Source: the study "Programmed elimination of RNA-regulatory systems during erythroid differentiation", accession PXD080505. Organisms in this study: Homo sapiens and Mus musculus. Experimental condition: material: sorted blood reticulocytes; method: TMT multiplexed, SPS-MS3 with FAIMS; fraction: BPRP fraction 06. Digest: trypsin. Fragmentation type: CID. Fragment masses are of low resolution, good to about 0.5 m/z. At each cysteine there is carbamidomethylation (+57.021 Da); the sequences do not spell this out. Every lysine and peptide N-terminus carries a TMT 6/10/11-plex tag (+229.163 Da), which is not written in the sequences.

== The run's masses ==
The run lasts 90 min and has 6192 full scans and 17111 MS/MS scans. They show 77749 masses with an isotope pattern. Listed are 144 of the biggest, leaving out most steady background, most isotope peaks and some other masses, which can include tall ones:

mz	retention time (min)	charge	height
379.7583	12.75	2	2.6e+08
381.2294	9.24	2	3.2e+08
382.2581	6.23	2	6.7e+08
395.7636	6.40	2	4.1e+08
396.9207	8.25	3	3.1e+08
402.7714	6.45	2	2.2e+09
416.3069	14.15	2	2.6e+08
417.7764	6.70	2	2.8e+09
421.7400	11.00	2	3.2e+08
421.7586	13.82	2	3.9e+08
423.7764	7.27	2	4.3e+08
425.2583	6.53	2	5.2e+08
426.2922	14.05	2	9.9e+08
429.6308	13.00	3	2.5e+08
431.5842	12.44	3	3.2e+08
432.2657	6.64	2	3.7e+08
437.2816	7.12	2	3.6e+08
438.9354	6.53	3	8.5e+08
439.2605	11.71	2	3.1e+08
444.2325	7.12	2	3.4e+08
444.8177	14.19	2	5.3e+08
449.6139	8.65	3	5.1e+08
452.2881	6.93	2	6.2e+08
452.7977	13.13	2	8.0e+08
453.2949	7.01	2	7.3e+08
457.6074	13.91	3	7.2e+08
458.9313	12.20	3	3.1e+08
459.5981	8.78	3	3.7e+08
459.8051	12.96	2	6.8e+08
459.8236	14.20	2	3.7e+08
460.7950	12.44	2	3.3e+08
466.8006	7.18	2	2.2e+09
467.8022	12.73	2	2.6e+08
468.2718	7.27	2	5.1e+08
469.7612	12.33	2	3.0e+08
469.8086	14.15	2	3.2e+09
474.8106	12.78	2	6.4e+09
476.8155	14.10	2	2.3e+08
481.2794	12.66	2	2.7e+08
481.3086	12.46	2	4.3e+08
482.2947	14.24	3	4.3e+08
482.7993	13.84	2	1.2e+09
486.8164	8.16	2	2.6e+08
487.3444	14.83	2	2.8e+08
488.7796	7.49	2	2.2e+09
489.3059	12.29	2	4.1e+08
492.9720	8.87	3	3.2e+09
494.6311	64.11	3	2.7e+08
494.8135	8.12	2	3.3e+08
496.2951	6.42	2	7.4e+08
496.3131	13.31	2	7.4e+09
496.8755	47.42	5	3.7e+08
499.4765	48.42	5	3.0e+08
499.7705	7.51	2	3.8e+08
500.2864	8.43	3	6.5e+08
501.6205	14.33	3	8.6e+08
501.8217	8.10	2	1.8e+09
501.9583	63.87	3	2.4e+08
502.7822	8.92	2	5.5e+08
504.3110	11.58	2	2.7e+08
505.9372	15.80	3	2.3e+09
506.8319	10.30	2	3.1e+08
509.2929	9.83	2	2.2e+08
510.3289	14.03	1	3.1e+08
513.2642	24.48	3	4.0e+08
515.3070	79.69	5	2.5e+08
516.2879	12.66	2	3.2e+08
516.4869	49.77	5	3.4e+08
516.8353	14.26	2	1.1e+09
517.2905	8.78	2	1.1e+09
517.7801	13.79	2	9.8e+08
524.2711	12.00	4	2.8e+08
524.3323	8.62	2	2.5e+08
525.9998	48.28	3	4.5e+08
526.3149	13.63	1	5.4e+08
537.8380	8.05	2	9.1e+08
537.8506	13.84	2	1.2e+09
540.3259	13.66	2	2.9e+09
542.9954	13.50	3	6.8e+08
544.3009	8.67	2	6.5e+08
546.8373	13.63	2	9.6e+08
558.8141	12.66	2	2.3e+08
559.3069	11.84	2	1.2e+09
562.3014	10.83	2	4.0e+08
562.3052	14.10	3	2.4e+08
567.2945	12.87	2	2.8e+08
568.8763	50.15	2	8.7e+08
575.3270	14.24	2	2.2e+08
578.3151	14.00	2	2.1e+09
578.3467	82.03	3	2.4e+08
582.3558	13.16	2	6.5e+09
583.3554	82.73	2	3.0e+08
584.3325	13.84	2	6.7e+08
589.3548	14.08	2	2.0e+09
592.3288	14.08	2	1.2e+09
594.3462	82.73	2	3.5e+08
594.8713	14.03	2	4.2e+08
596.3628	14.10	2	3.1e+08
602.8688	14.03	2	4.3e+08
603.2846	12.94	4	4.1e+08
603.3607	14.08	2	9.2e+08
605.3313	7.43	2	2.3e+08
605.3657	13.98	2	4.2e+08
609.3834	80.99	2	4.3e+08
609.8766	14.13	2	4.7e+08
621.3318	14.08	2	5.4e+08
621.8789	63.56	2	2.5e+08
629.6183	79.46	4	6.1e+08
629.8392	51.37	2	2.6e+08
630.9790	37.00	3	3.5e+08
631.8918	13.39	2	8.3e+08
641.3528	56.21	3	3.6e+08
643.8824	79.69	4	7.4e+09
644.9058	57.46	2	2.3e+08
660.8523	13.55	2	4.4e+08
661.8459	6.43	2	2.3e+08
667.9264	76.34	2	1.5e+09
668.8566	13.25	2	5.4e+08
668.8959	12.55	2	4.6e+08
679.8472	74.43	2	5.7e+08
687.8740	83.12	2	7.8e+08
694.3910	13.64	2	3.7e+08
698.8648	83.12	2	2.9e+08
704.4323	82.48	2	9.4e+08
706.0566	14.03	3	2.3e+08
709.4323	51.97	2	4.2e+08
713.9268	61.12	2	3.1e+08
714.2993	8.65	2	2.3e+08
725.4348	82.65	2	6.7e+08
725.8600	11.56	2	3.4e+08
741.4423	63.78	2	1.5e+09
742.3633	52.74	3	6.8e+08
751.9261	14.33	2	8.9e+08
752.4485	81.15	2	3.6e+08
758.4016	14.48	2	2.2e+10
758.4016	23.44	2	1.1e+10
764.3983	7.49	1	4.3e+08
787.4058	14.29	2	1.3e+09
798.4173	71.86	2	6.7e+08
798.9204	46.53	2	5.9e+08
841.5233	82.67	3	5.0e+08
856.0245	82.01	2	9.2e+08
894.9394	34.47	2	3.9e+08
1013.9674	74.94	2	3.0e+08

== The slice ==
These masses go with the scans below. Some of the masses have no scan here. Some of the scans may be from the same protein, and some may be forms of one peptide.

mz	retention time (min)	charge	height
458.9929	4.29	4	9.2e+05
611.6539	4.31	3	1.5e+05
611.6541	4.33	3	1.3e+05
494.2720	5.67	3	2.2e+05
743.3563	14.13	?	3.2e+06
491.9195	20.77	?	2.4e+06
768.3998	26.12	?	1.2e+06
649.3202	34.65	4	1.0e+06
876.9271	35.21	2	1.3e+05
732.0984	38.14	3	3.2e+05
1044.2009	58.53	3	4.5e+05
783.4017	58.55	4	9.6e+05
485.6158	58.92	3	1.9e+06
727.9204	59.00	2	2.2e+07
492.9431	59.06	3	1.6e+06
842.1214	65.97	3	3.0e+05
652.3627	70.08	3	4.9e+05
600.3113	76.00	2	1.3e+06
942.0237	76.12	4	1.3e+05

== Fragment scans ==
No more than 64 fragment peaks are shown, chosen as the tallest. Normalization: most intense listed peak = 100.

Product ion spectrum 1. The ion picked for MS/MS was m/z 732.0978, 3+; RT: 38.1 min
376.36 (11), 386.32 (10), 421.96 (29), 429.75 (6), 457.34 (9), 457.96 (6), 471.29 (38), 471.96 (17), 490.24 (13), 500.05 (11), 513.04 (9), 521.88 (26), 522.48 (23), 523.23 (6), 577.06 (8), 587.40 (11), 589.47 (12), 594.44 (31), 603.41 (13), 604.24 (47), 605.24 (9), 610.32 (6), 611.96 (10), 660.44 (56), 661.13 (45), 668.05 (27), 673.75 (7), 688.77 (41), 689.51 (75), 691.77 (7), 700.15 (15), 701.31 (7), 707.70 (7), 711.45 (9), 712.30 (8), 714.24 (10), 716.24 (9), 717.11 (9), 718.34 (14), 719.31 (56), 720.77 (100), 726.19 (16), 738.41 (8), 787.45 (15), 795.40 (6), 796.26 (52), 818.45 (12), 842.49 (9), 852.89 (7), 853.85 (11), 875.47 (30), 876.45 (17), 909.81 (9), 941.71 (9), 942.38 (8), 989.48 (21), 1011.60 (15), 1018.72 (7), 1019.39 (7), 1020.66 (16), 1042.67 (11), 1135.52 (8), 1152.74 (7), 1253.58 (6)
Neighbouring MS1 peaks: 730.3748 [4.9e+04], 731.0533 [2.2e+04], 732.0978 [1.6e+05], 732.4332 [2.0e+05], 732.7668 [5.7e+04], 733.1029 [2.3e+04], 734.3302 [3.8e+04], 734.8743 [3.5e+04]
Fragment assignments:
376.36 y1
490.24 y2
604.24 y3
719.31 y4
818.45 y5
875.47 y6
989.48 y7
1152.74 y8
577.06 y8^2+
1253.58 y9
587.40 b1
386.32 b3^2+
842.49 b4
421.96 b4^2+
941.71 b5
471.29 b5^2+
1042.67 b6
521.88 b6^2+
603.41 b7^2+
660.44 b8^2+
688.77 b9^2+
738.41 b10^2+
796.26 b11^2+
852.89 b12^2+
909.81 b13^2+
1135.52 y8-NH3
795.40 y13-H2O^2+
594.44 b7-H2O^2+
726.19 prec-H2O^3+
605.24 y3 isotope
876.45 y6 isotope
Ranking:
* KLAAVTYNGVDNNK, 99%
Protein: Septin-7 (Septin7, O55131)

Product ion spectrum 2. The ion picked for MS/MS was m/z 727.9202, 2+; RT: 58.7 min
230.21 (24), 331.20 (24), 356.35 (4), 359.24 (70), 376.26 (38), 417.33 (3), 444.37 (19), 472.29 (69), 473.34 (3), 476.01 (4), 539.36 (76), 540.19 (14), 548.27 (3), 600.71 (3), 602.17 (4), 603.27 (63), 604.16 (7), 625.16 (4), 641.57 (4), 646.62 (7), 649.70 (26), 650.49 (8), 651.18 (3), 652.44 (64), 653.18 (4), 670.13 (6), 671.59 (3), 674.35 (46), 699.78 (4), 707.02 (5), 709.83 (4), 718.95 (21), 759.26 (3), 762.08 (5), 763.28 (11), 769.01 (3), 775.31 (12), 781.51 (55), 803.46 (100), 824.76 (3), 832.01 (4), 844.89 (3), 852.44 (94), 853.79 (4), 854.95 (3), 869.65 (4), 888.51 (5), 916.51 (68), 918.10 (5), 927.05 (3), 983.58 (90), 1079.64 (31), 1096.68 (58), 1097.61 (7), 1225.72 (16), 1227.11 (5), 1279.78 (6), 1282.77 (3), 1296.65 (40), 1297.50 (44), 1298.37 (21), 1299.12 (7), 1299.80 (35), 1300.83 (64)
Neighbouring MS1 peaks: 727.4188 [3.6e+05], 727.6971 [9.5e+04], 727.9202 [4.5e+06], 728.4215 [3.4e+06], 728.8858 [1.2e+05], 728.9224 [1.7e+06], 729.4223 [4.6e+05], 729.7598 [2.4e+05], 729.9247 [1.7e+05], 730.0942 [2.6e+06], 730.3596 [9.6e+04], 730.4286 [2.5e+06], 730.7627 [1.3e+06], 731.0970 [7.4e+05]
Fragment assignments:
376.26 y1
539.36 y2
652.44 y3
781.51 y4
852.44 y5
983.58 y6
1096.68 y7
359.24 b1
472.29 b2
603.27 b3
674.35 b4
803.46 b5
916.51 b6
1079.64 b7
331.20 a1
444.37 a2
888.51 a6
718.95 prec-H2O^2+
473.34 b2 isotope
540.19 y2 isotope
604.16 b3 isotope
1097.61 y7 isotope
Ranking:
* EIMAEIYK, 99%
Protein: Cathepsin B (Ctsb, P10605)

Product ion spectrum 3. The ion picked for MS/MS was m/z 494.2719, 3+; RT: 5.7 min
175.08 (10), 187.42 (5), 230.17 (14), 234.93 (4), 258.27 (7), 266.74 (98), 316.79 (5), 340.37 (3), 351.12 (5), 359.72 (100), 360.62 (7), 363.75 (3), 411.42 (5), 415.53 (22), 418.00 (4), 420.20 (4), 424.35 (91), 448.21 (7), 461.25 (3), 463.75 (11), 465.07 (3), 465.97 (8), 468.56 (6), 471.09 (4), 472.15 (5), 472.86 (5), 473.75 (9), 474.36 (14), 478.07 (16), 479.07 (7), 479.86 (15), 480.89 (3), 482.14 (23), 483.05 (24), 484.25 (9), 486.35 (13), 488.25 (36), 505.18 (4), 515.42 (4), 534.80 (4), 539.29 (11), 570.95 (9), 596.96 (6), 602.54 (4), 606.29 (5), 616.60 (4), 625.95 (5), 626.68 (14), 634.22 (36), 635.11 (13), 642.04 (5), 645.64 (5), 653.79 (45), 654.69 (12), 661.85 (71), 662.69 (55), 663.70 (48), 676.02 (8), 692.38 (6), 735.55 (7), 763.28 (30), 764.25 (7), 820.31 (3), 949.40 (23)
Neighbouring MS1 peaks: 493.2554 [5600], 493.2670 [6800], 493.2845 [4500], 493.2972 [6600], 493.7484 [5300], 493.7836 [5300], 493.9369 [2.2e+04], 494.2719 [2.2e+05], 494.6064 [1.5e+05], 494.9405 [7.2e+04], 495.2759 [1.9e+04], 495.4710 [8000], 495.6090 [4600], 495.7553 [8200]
Fragment assignments:
175.08 y1
266.74 y2^2+
359.72 y4^2+
424.35 y5^2+
539.29 y7^2+
505.18 b3
634.22 b4
763.28 b5
820.31 b6
949.40 b7
653.79 b8^2+
515.42 y2-NH3
479.86 y6-H2O^2+
488.25 prec-H2O^3+
635.11 b4 isotope
764.25 b5 isotope
Ranking:
* SSTEEGEKR, 99%
Protein: 26S proteasome non-ATPase regulatory subunit 12 (Psmd12, Q9D8W5)

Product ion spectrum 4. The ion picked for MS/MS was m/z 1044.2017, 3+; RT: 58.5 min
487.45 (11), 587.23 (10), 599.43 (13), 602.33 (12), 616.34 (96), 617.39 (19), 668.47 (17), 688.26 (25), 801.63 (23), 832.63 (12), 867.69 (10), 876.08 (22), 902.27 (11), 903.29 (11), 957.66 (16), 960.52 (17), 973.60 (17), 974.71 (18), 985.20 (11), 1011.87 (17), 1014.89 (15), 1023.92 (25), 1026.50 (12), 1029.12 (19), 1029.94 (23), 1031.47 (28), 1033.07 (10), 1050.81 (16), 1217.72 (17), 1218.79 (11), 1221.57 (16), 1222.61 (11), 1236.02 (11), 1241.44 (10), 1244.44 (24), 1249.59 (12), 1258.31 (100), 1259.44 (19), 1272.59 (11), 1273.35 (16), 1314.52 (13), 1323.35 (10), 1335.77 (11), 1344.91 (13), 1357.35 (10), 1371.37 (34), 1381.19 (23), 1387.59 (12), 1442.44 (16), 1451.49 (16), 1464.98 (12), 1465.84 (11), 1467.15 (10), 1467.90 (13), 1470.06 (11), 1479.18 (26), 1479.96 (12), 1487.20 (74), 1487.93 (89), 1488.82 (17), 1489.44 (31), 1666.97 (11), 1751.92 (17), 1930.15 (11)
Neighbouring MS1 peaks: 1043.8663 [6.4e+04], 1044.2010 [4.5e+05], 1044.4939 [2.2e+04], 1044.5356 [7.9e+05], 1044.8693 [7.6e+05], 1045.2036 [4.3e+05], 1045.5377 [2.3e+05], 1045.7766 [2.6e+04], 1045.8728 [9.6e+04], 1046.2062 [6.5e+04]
Fragment assignments:
616.34 y5
973.60 y6
487.45 y6^2+
1221.57 y8
1335.77 y9
668.47 y9^2+
1464.98 y10
832.63 y12^2+
876.08 y13^2+
957.66 y14^2+
1050.81 y15^2+
1272.59 y19^2+
1323.35 y20^2+
1387.59 y21^2+
587.23 b3
688.26 b4
801.63 b5
1031.47 b7
1217.72 b8
1467.90 b10
1666.97 b12
1258.31 b17^2+
1371.37 b19^2+
1479.18 b21^2+
617.39 y5 isotope
1218.79 b8 isotope
1222.61 y8 isotope
1465.84 y10 isotope
Ranking:
* QQTTLTEWYSAQENTFKPESQR, 99%
Protein: 3'-5' RNA helicase YTHDC2 (Ythdc2, B2RR83)

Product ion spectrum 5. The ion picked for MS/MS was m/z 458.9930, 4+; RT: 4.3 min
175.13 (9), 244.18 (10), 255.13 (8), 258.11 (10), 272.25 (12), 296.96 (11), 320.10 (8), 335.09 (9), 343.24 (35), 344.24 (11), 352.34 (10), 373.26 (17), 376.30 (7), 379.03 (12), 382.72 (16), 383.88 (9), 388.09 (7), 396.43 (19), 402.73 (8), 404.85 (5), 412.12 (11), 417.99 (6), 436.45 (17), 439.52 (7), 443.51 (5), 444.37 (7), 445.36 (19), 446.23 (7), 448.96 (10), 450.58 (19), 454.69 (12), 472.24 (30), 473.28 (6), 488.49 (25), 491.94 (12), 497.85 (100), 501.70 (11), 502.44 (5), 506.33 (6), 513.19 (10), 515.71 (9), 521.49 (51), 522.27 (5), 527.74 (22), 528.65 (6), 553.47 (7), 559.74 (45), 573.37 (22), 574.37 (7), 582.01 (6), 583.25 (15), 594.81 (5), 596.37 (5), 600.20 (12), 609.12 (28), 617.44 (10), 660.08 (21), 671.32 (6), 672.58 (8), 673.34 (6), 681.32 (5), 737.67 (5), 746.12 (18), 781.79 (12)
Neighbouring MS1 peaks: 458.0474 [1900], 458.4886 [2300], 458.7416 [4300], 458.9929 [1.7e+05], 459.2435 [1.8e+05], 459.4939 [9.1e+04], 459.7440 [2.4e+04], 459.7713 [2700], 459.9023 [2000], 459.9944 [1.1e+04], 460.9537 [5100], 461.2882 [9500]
Fragment assignments:
175.13 y1
272.25 y2
343.24 y3
472.24 y4
600.20 y5
671.32 y6
513.19 y9^2+
660.08 y11^2+
404.85 b4^2+
501.70 b6^2+
582.01 b7^2+
617.44 b8^2+
681.32 b9^2+
746.12 b10^2+
497.85 b10^3+
781.79 b11^2+
521.49 b11^3+
255.13 y2-NH3
473.28 y4 isotope
Ranking:
* REHRPPCAQEAPR, 99%
Protein: Sequestosome-1 (Sqstm1, Q64337)

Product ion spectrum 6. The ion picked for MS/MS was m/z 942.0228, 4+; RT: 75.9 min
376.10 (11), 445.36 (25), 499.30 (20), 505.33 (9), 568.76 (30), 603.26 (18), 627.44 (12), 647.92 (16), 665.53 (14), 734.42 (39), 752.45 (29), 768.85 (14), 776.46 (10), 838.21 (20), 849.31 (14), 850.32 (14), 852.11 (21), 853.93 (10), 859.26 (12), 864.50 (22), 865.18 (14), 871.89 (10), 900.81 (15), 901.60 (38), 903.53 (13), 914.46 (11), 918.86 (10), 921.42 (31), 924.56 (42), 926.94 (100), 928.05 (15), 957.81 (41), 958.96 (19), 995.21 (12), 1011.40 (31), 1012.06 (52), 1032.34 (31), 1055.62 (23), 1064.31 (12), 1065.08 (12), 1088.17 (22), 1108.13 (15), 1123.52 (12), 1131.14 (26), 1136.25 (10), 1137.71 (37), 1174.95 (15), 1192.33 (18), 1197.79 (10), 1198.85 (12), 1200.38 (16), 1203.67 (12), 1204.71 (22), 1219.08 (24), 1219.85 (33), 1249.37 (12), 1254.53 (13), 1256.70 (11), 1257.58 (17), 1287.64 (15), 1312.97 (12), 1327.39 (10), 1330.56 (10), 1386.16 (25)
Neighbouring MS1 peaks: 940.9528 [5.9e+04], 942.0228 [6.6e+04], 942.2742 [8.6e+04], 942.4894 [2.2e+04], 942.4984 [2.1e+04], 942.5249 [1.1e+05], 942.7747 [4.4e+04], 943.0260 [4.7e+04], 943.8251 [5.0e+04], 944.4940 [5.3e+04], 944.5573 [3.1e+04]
Fragment assignments:
376.10 y1
603.26 y3
734.42 y4
849.31 y5
665.53 y9^2+
852.11 y12^2+
957.81 y14^2+
1136.25 y15^2+
1200.38 y16^2+
1256.70 y17^2+
995.21 y22^3+
445.36 b2
926.94 b13^2+
1032.34 b15^2+
1219.08 b18^2+
1287.64 b19^2+
901.60 b20^3+
1011.40 b23^3+
1088.17 b25^3+
627.44 a4 or b10^2+
Ranking:
* SQPLQNVSAVLQKPNPLYHQNTDMVQK, 99%
Protein: Clathrin interactor 1 (Clint1, Q5SUH6)

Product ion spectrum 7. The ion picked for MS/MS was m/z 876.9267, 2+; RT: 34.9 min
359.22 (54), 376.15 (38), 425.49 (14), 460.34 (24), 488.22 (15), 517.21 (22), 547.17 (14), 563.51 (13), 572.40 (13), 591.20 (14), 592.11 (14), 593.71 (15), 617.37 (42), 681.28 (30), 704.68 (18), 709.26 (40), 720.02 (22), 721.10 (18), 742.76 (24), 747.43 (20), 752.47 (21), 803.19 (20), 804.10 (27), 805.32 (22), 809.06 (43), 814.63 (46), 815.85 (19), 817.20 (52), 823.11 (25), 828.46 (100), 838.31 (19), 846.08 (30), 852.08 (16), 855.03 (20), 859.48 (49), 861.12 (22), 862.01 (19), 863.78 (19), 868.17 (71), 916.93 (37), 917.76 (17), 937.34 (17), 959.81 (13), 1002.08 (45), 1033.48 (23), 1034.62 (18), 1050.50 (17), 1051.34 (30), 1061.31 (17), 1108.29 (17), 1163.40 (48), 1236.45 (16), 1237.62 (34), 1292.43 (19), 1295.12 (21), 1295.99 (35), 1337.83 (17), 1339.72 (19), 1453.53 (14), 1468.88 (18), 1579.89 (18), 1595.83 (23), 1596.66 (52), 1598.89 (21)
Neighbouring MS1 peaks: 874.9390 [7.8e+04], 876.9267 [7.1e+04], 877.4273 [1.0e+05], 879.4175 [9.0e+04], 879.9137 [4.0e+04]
Fragment assignments:
517.21 y4
1033.48 y9
359.22 b1
460.34 b2
591.20 b3
937.34 b6
1050.50 b7
1236.45 b9
868.17 prec-H2O^2+
1034.62 y9 isotope
Ranking:
* ETMECGLGETLQR, 99%
Protein: Biogenesis of lysosome-related organelles complex 1 subunit 5 (Bloc1s5, Q8R015)

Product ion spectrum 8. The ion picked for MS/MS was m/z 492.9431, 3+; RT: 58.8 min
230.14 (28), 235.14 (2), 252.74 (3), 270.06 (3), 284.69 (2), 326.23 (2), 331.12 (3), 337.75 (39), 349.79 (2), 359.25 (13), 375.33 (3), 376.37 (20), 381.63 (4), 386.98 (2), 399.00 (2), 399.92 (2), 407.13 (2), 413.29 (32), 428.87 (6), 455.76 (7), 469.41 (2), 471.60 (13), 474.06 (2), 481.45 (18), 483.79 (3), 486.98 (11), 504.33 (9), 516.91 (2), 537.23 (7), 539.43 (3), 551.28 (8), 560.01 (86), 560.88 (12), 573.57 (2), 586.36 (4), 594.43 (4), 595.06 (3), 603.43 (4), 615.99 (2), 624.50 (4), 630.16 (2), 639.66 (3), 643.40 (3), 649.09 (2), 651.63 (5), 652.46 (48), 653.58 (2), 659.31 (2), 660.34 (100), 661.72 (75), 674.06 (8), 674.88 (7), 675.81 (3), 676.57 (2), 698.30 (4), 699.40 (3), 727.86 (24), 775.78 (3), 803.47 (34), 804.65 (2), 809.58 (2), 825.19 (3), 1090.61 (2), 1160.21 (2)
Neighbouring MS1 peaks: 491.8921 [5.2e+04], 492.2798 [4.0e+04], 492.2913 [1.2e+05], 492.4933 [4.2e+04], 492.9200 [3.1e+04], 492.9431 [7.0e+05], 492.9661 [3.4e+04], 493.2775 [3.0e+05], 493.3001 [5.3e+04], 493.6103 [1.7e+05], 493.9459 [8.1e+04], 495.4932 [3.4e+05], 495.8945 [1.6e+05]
Relative to scan 2, the neutral mass is about 21.98 Da heavier. The peaks in common include scan 2's b1, b3, y1, y2 and y3. Shifted by that mass: scan 2's y4 to 803.47.
Fragment assignments:
376.37 y1
539.43 y2
652.46 y3
803.47 y4
560.01 y7^2+
359.25 b1
603.43 b3
337.75 b4^2+
413.29 b5^2+
428.87 y5-H2O^2+
486.98 prec-H2O^3+
653.58 y3 isotope
804.65 y4 isotope
Ranking:
* EIMAEIYK plus a sodium ion in place of a proton (+21.982 Da), site not determined, 90%
Protein: Cathepsin B (Ctsb, P10605)

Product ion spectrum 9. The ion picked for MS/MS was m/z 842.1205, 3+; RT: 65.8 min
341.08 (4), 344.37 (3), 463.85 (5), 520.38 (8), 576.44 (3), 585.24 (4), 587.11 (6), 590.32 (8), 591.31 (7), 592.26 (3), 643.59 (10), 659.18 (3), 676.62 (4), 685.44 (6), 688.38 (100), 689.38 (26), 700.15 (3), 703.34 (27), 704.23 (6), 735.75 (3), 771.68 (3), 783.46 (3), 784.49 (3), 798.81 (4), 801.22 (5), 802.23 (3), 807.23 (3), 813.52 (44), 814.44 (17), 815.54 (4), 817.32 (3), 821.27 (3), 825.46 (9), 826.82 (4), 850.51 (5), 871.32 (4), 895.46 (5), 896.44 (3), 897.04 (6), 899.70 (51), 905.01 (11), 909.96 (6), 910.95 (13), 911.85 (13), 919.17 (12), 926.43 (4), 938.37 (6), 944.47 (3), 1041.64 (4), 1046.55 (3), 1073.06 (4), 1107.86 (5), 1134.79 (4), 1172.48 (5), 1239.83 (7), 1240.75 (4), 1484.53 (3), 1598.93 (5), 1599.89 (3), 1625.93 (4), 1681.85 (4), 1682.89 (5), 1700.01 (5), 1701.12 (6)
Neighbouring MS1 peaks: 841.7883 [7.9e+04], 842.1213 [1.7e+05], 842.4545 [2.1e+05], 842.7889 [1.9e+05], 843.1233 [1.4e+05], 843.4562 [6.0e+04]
Fragment assignments:
520.38 y3
688.38 y5
825.46 y6
926.43 y7
463.85 y7^2+
1041.64 y8
1172.48 y9
643.59 y10^2+
1625.93 y13
813.52 y13^2+
911.85 y15^2+
590.32 b4
703.34 b5
899.70 b7
1239.83 b10
1598.93 b13
1700.01 b14
850.51 b14^2+
919.17 b15^2+
685.44 b5-H2O
1681.85 b14-H2O
1682.89 b14-NH3
689.38 y5 isotope
704.23 b5 isotope
1240.75 b10 isotope
1599.89 b13 isotope
1701.12 b14 isotope
Ranking:
* SVSSIPVPQDIMDTHPASGK, 99%
Protein: Autophagy-related protein 16-1 (Atg16l1, Q8C0J2)

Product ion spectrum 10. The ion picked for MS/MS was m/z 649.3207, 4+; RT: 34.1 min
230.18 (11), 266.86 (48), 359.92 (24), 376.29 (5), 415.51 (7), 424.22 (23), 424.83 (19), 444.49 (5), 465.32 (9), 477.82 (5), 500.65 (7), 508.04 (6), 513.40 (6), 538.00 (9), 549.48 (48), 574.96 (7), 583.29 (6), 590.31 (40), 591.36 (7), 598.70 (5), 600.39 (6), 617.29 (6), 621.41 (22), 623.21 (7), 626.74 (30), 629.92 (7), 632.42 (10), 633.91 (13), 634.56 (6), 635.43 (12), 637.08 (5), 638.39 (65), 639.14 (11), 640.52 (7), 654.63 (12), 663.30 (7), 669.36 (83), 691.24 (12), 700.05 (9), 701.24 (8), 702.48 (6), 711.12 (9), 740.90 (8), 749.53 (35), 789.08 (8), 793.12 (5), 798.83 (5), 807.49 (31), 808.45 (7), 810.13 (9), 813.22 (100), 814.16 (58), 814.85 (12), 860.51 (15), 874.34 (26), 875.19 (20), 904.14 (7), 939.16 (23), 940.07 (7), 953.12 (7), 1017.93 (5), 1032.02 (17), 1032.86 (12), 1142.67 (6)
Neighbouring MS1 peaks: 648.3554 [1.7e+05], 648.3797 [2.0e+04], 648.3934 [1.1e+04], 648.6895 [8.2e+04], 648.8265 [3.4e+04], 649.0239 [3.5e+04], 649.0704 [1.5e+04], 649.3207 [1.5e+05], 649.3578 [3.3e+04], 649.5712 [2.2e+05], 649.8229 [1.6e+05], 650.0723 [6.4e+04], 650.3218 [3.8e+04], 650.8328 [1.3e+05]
Against scan 3, this peptide measures about 1113.46 Da heavier. Shared peaks include scan 3's y2^2+, y4^2+ and y5^2+.
Fragment assignments:
266.86 y2^2+
359.92 y4^2+
424.22 y5^2+
700.05 y10^2+
749.53 y11^2+
904.14 y14^2+
635.43 y15^3+
669.36 y16^3+
590.31 b4
691.24 b5
549.48 b9^2+
598.70 b10^2+
810.13 b14^2+
874.34 b15^2+
939.16 b16^2+
1032.02 b18^2+
591.36 b4 isotope
Ranking:
* GSSETPATDVFSSTEEGEKR with a sodium ion in place of a proton (+21.982 Da) (unlocalised), 90%
Protein: 26S proteasome non-ATPase regulatory subunit 12 (Psmd12, Q9D8W5)

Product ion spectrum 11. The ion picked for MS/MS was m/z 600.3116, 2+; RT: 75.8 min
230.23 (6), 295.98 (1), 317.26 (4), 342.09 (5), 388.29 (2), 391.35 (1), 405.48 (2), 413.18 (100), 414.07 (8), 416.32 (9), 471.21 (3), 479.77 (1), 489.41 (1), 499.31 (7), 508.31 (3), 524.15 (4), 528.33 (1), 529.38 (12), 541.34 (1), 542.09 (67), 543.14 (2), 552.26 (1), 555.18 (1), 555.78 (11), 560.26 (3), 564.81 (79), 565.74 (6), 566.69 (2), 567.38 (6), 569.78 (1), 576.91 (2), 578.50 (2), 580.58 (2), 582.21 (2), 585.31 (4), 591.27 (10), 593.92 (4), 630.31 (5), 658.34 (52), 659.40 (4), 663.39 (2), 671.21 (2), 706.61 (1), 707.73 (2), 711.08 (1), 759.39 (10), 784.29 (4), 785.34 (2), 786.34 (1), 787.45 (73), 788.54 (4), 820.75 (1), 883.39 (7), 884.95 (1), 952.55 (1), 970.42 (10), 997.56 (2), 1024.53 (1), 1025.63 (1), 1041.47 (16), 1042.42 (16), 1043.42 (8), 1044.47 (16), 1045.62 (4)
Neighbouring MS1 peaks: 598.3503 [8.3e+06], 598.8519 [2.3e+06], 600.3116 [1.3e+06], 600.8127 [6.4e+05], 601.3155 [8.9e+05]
Fragment assignments:
542.09 y5
784.29 y7
883.39 y8
317.26 b1
416.32 b2
529.38 b3
658.34 b4
997.56 b7
524.15 y5-H2O
630.31 a4
591.27 prec-H2O^2+
543.14 y5 isotope
659.40 b4 isotope
785.34 y7 isotope
Ranking:
* SVLEEMGLA, carrying a sodium ion in place of a proton (+21.982 Da) at an undetermined site, 90%
Protein: AP-1 complex subunit sigma-1A (Ap1s1, P61967)

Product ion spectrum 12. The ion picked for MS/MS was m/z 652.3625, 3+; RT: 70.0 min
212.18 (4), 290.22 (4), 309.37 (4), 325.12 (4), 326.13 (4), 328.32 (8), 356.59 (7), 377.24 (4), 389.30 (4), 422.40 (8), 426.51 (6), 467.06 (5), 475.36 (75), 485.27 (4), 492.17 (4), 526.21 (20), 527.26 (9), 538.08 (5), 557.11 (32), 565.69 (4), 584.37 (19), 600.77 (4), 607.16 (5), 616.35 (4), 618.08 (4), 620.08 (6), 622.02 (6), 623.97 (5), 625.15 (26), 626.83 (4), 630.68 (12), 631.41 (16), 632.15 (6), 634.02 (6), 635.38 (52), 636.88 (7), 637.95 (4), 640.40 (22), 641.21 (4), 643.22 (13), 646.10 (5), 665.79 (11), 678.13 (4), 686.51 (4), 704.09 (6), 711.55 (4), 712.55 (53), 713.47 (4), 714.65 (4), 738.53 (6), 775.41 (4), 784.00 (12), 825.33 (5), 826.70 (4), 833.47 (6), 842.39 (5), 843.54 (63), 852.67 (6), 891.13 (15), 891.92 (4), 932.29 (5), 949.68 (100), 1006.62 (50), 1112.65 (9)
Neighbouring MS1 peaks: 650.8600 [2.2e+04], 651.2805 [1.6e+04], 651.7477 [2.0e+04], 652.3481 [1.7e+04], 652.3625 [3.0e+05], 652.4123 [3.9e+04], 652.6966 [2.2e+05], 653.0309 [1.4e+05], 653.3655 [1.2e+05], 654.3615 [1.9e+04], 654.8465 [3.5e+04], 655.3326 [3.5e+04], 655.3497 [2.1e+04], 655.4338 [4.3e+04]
Fragment assignments:
290.22 y2
389.30 y3
526.21 y4
625.15 y5
738.53 y6
852.67 y7
949.68 y8
475.36 y8^2+
1112.65 y9
557.11 y9^2+
686.51 y12^2+
584.37 b4
328.32 b5^2+
712.55 b6
843.54 b7
1006.62 b8
665.79 b11^2+
833.47 b14^2+
891.13 b15^2+
527.26 y4 isotope
713.47 b6 isotope
Ranking:
* AALVAGMYPNLVHVDR, 99%
Protein: 3'-5' RNA helicase YTHDC2 (Ythdc2, B2RR83)

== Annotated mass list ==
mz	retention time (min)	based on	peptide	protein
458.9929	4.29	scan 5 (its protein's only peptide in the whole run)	REHRPPCAQEAPR	Sqstm1 (rests on one peptide)
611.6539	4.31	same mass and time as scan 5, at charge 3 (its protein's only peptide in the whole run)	REHRPPCAQEAPR	Sqstm1 (rests on one peptide)
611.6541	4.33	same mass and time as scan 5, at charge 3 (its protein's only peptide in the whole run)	REHRPPCAQEAPR	Sqstm1 (rests on one peptide)
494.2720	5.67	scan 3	SSTEEGEKR	Psmd12
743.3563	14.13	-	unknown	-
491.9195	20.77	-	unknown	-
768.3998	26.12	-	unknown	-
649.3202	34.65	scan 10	GSSETPATDVFSSTEEGEKR with a sodium ion in place of a proton (+21.982 Da) (unlocalised)	Psmd12
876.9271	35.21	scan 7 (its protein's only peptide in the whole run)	ETMECGLGETLQR	Bloc1s5 (rests on one peptide)
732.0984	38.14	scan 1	KLAAVTYNGVDNNK	Septin7
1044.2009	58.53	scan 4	QQTTLTEWYSAQENTFKPESQR	Ythdc2
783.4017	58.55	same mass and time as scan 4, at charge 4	QQTTLTEWYSAQENTFKPESQR	Ythdc2
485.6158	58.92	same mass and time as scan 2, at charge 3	EIMAEIYK	Ctsb
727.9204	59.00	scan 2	EIMAEIYK	Ctsb
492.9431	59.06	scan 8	EIMAEIYK with a sodium ion in place of a proton (+21.982 Da); the site is not settled	Ctsb
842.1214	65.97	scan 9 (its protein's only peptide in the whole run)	SVSSIPVPQDIMDTHPASGK	Atg16l1 (rests on one peptide)
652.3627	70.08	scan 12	AALVAGMYPNLVHVDR	Ythdc2
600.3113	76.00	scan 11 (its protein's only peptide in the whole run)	SVLEEMGLA with a sodium ion in place of a proton (+21.982 Da); the site is not settled	Ap1s1 (rests on one peptide)
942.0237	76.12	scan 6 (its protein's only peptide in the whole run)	SQPLQNVSAVLQKPNPLYHQNTDMVQK	Clint1 (rests on one peptide)

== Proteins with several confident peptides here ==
- Scans 3 and 10: 2 peptides of 26S proteasome non-ATPase regulatory subunit 12 (Psmd12, Q9D8W5). These scans cover residues 331-350 of its 456 residues.
- Scans 4 and 12: 2 peptides of 3'-5' RNA helicase YTHDC2 (Ythdc2, B2RR83). These scans cover residues 422-443 and 988-1003 of its 1445 residues.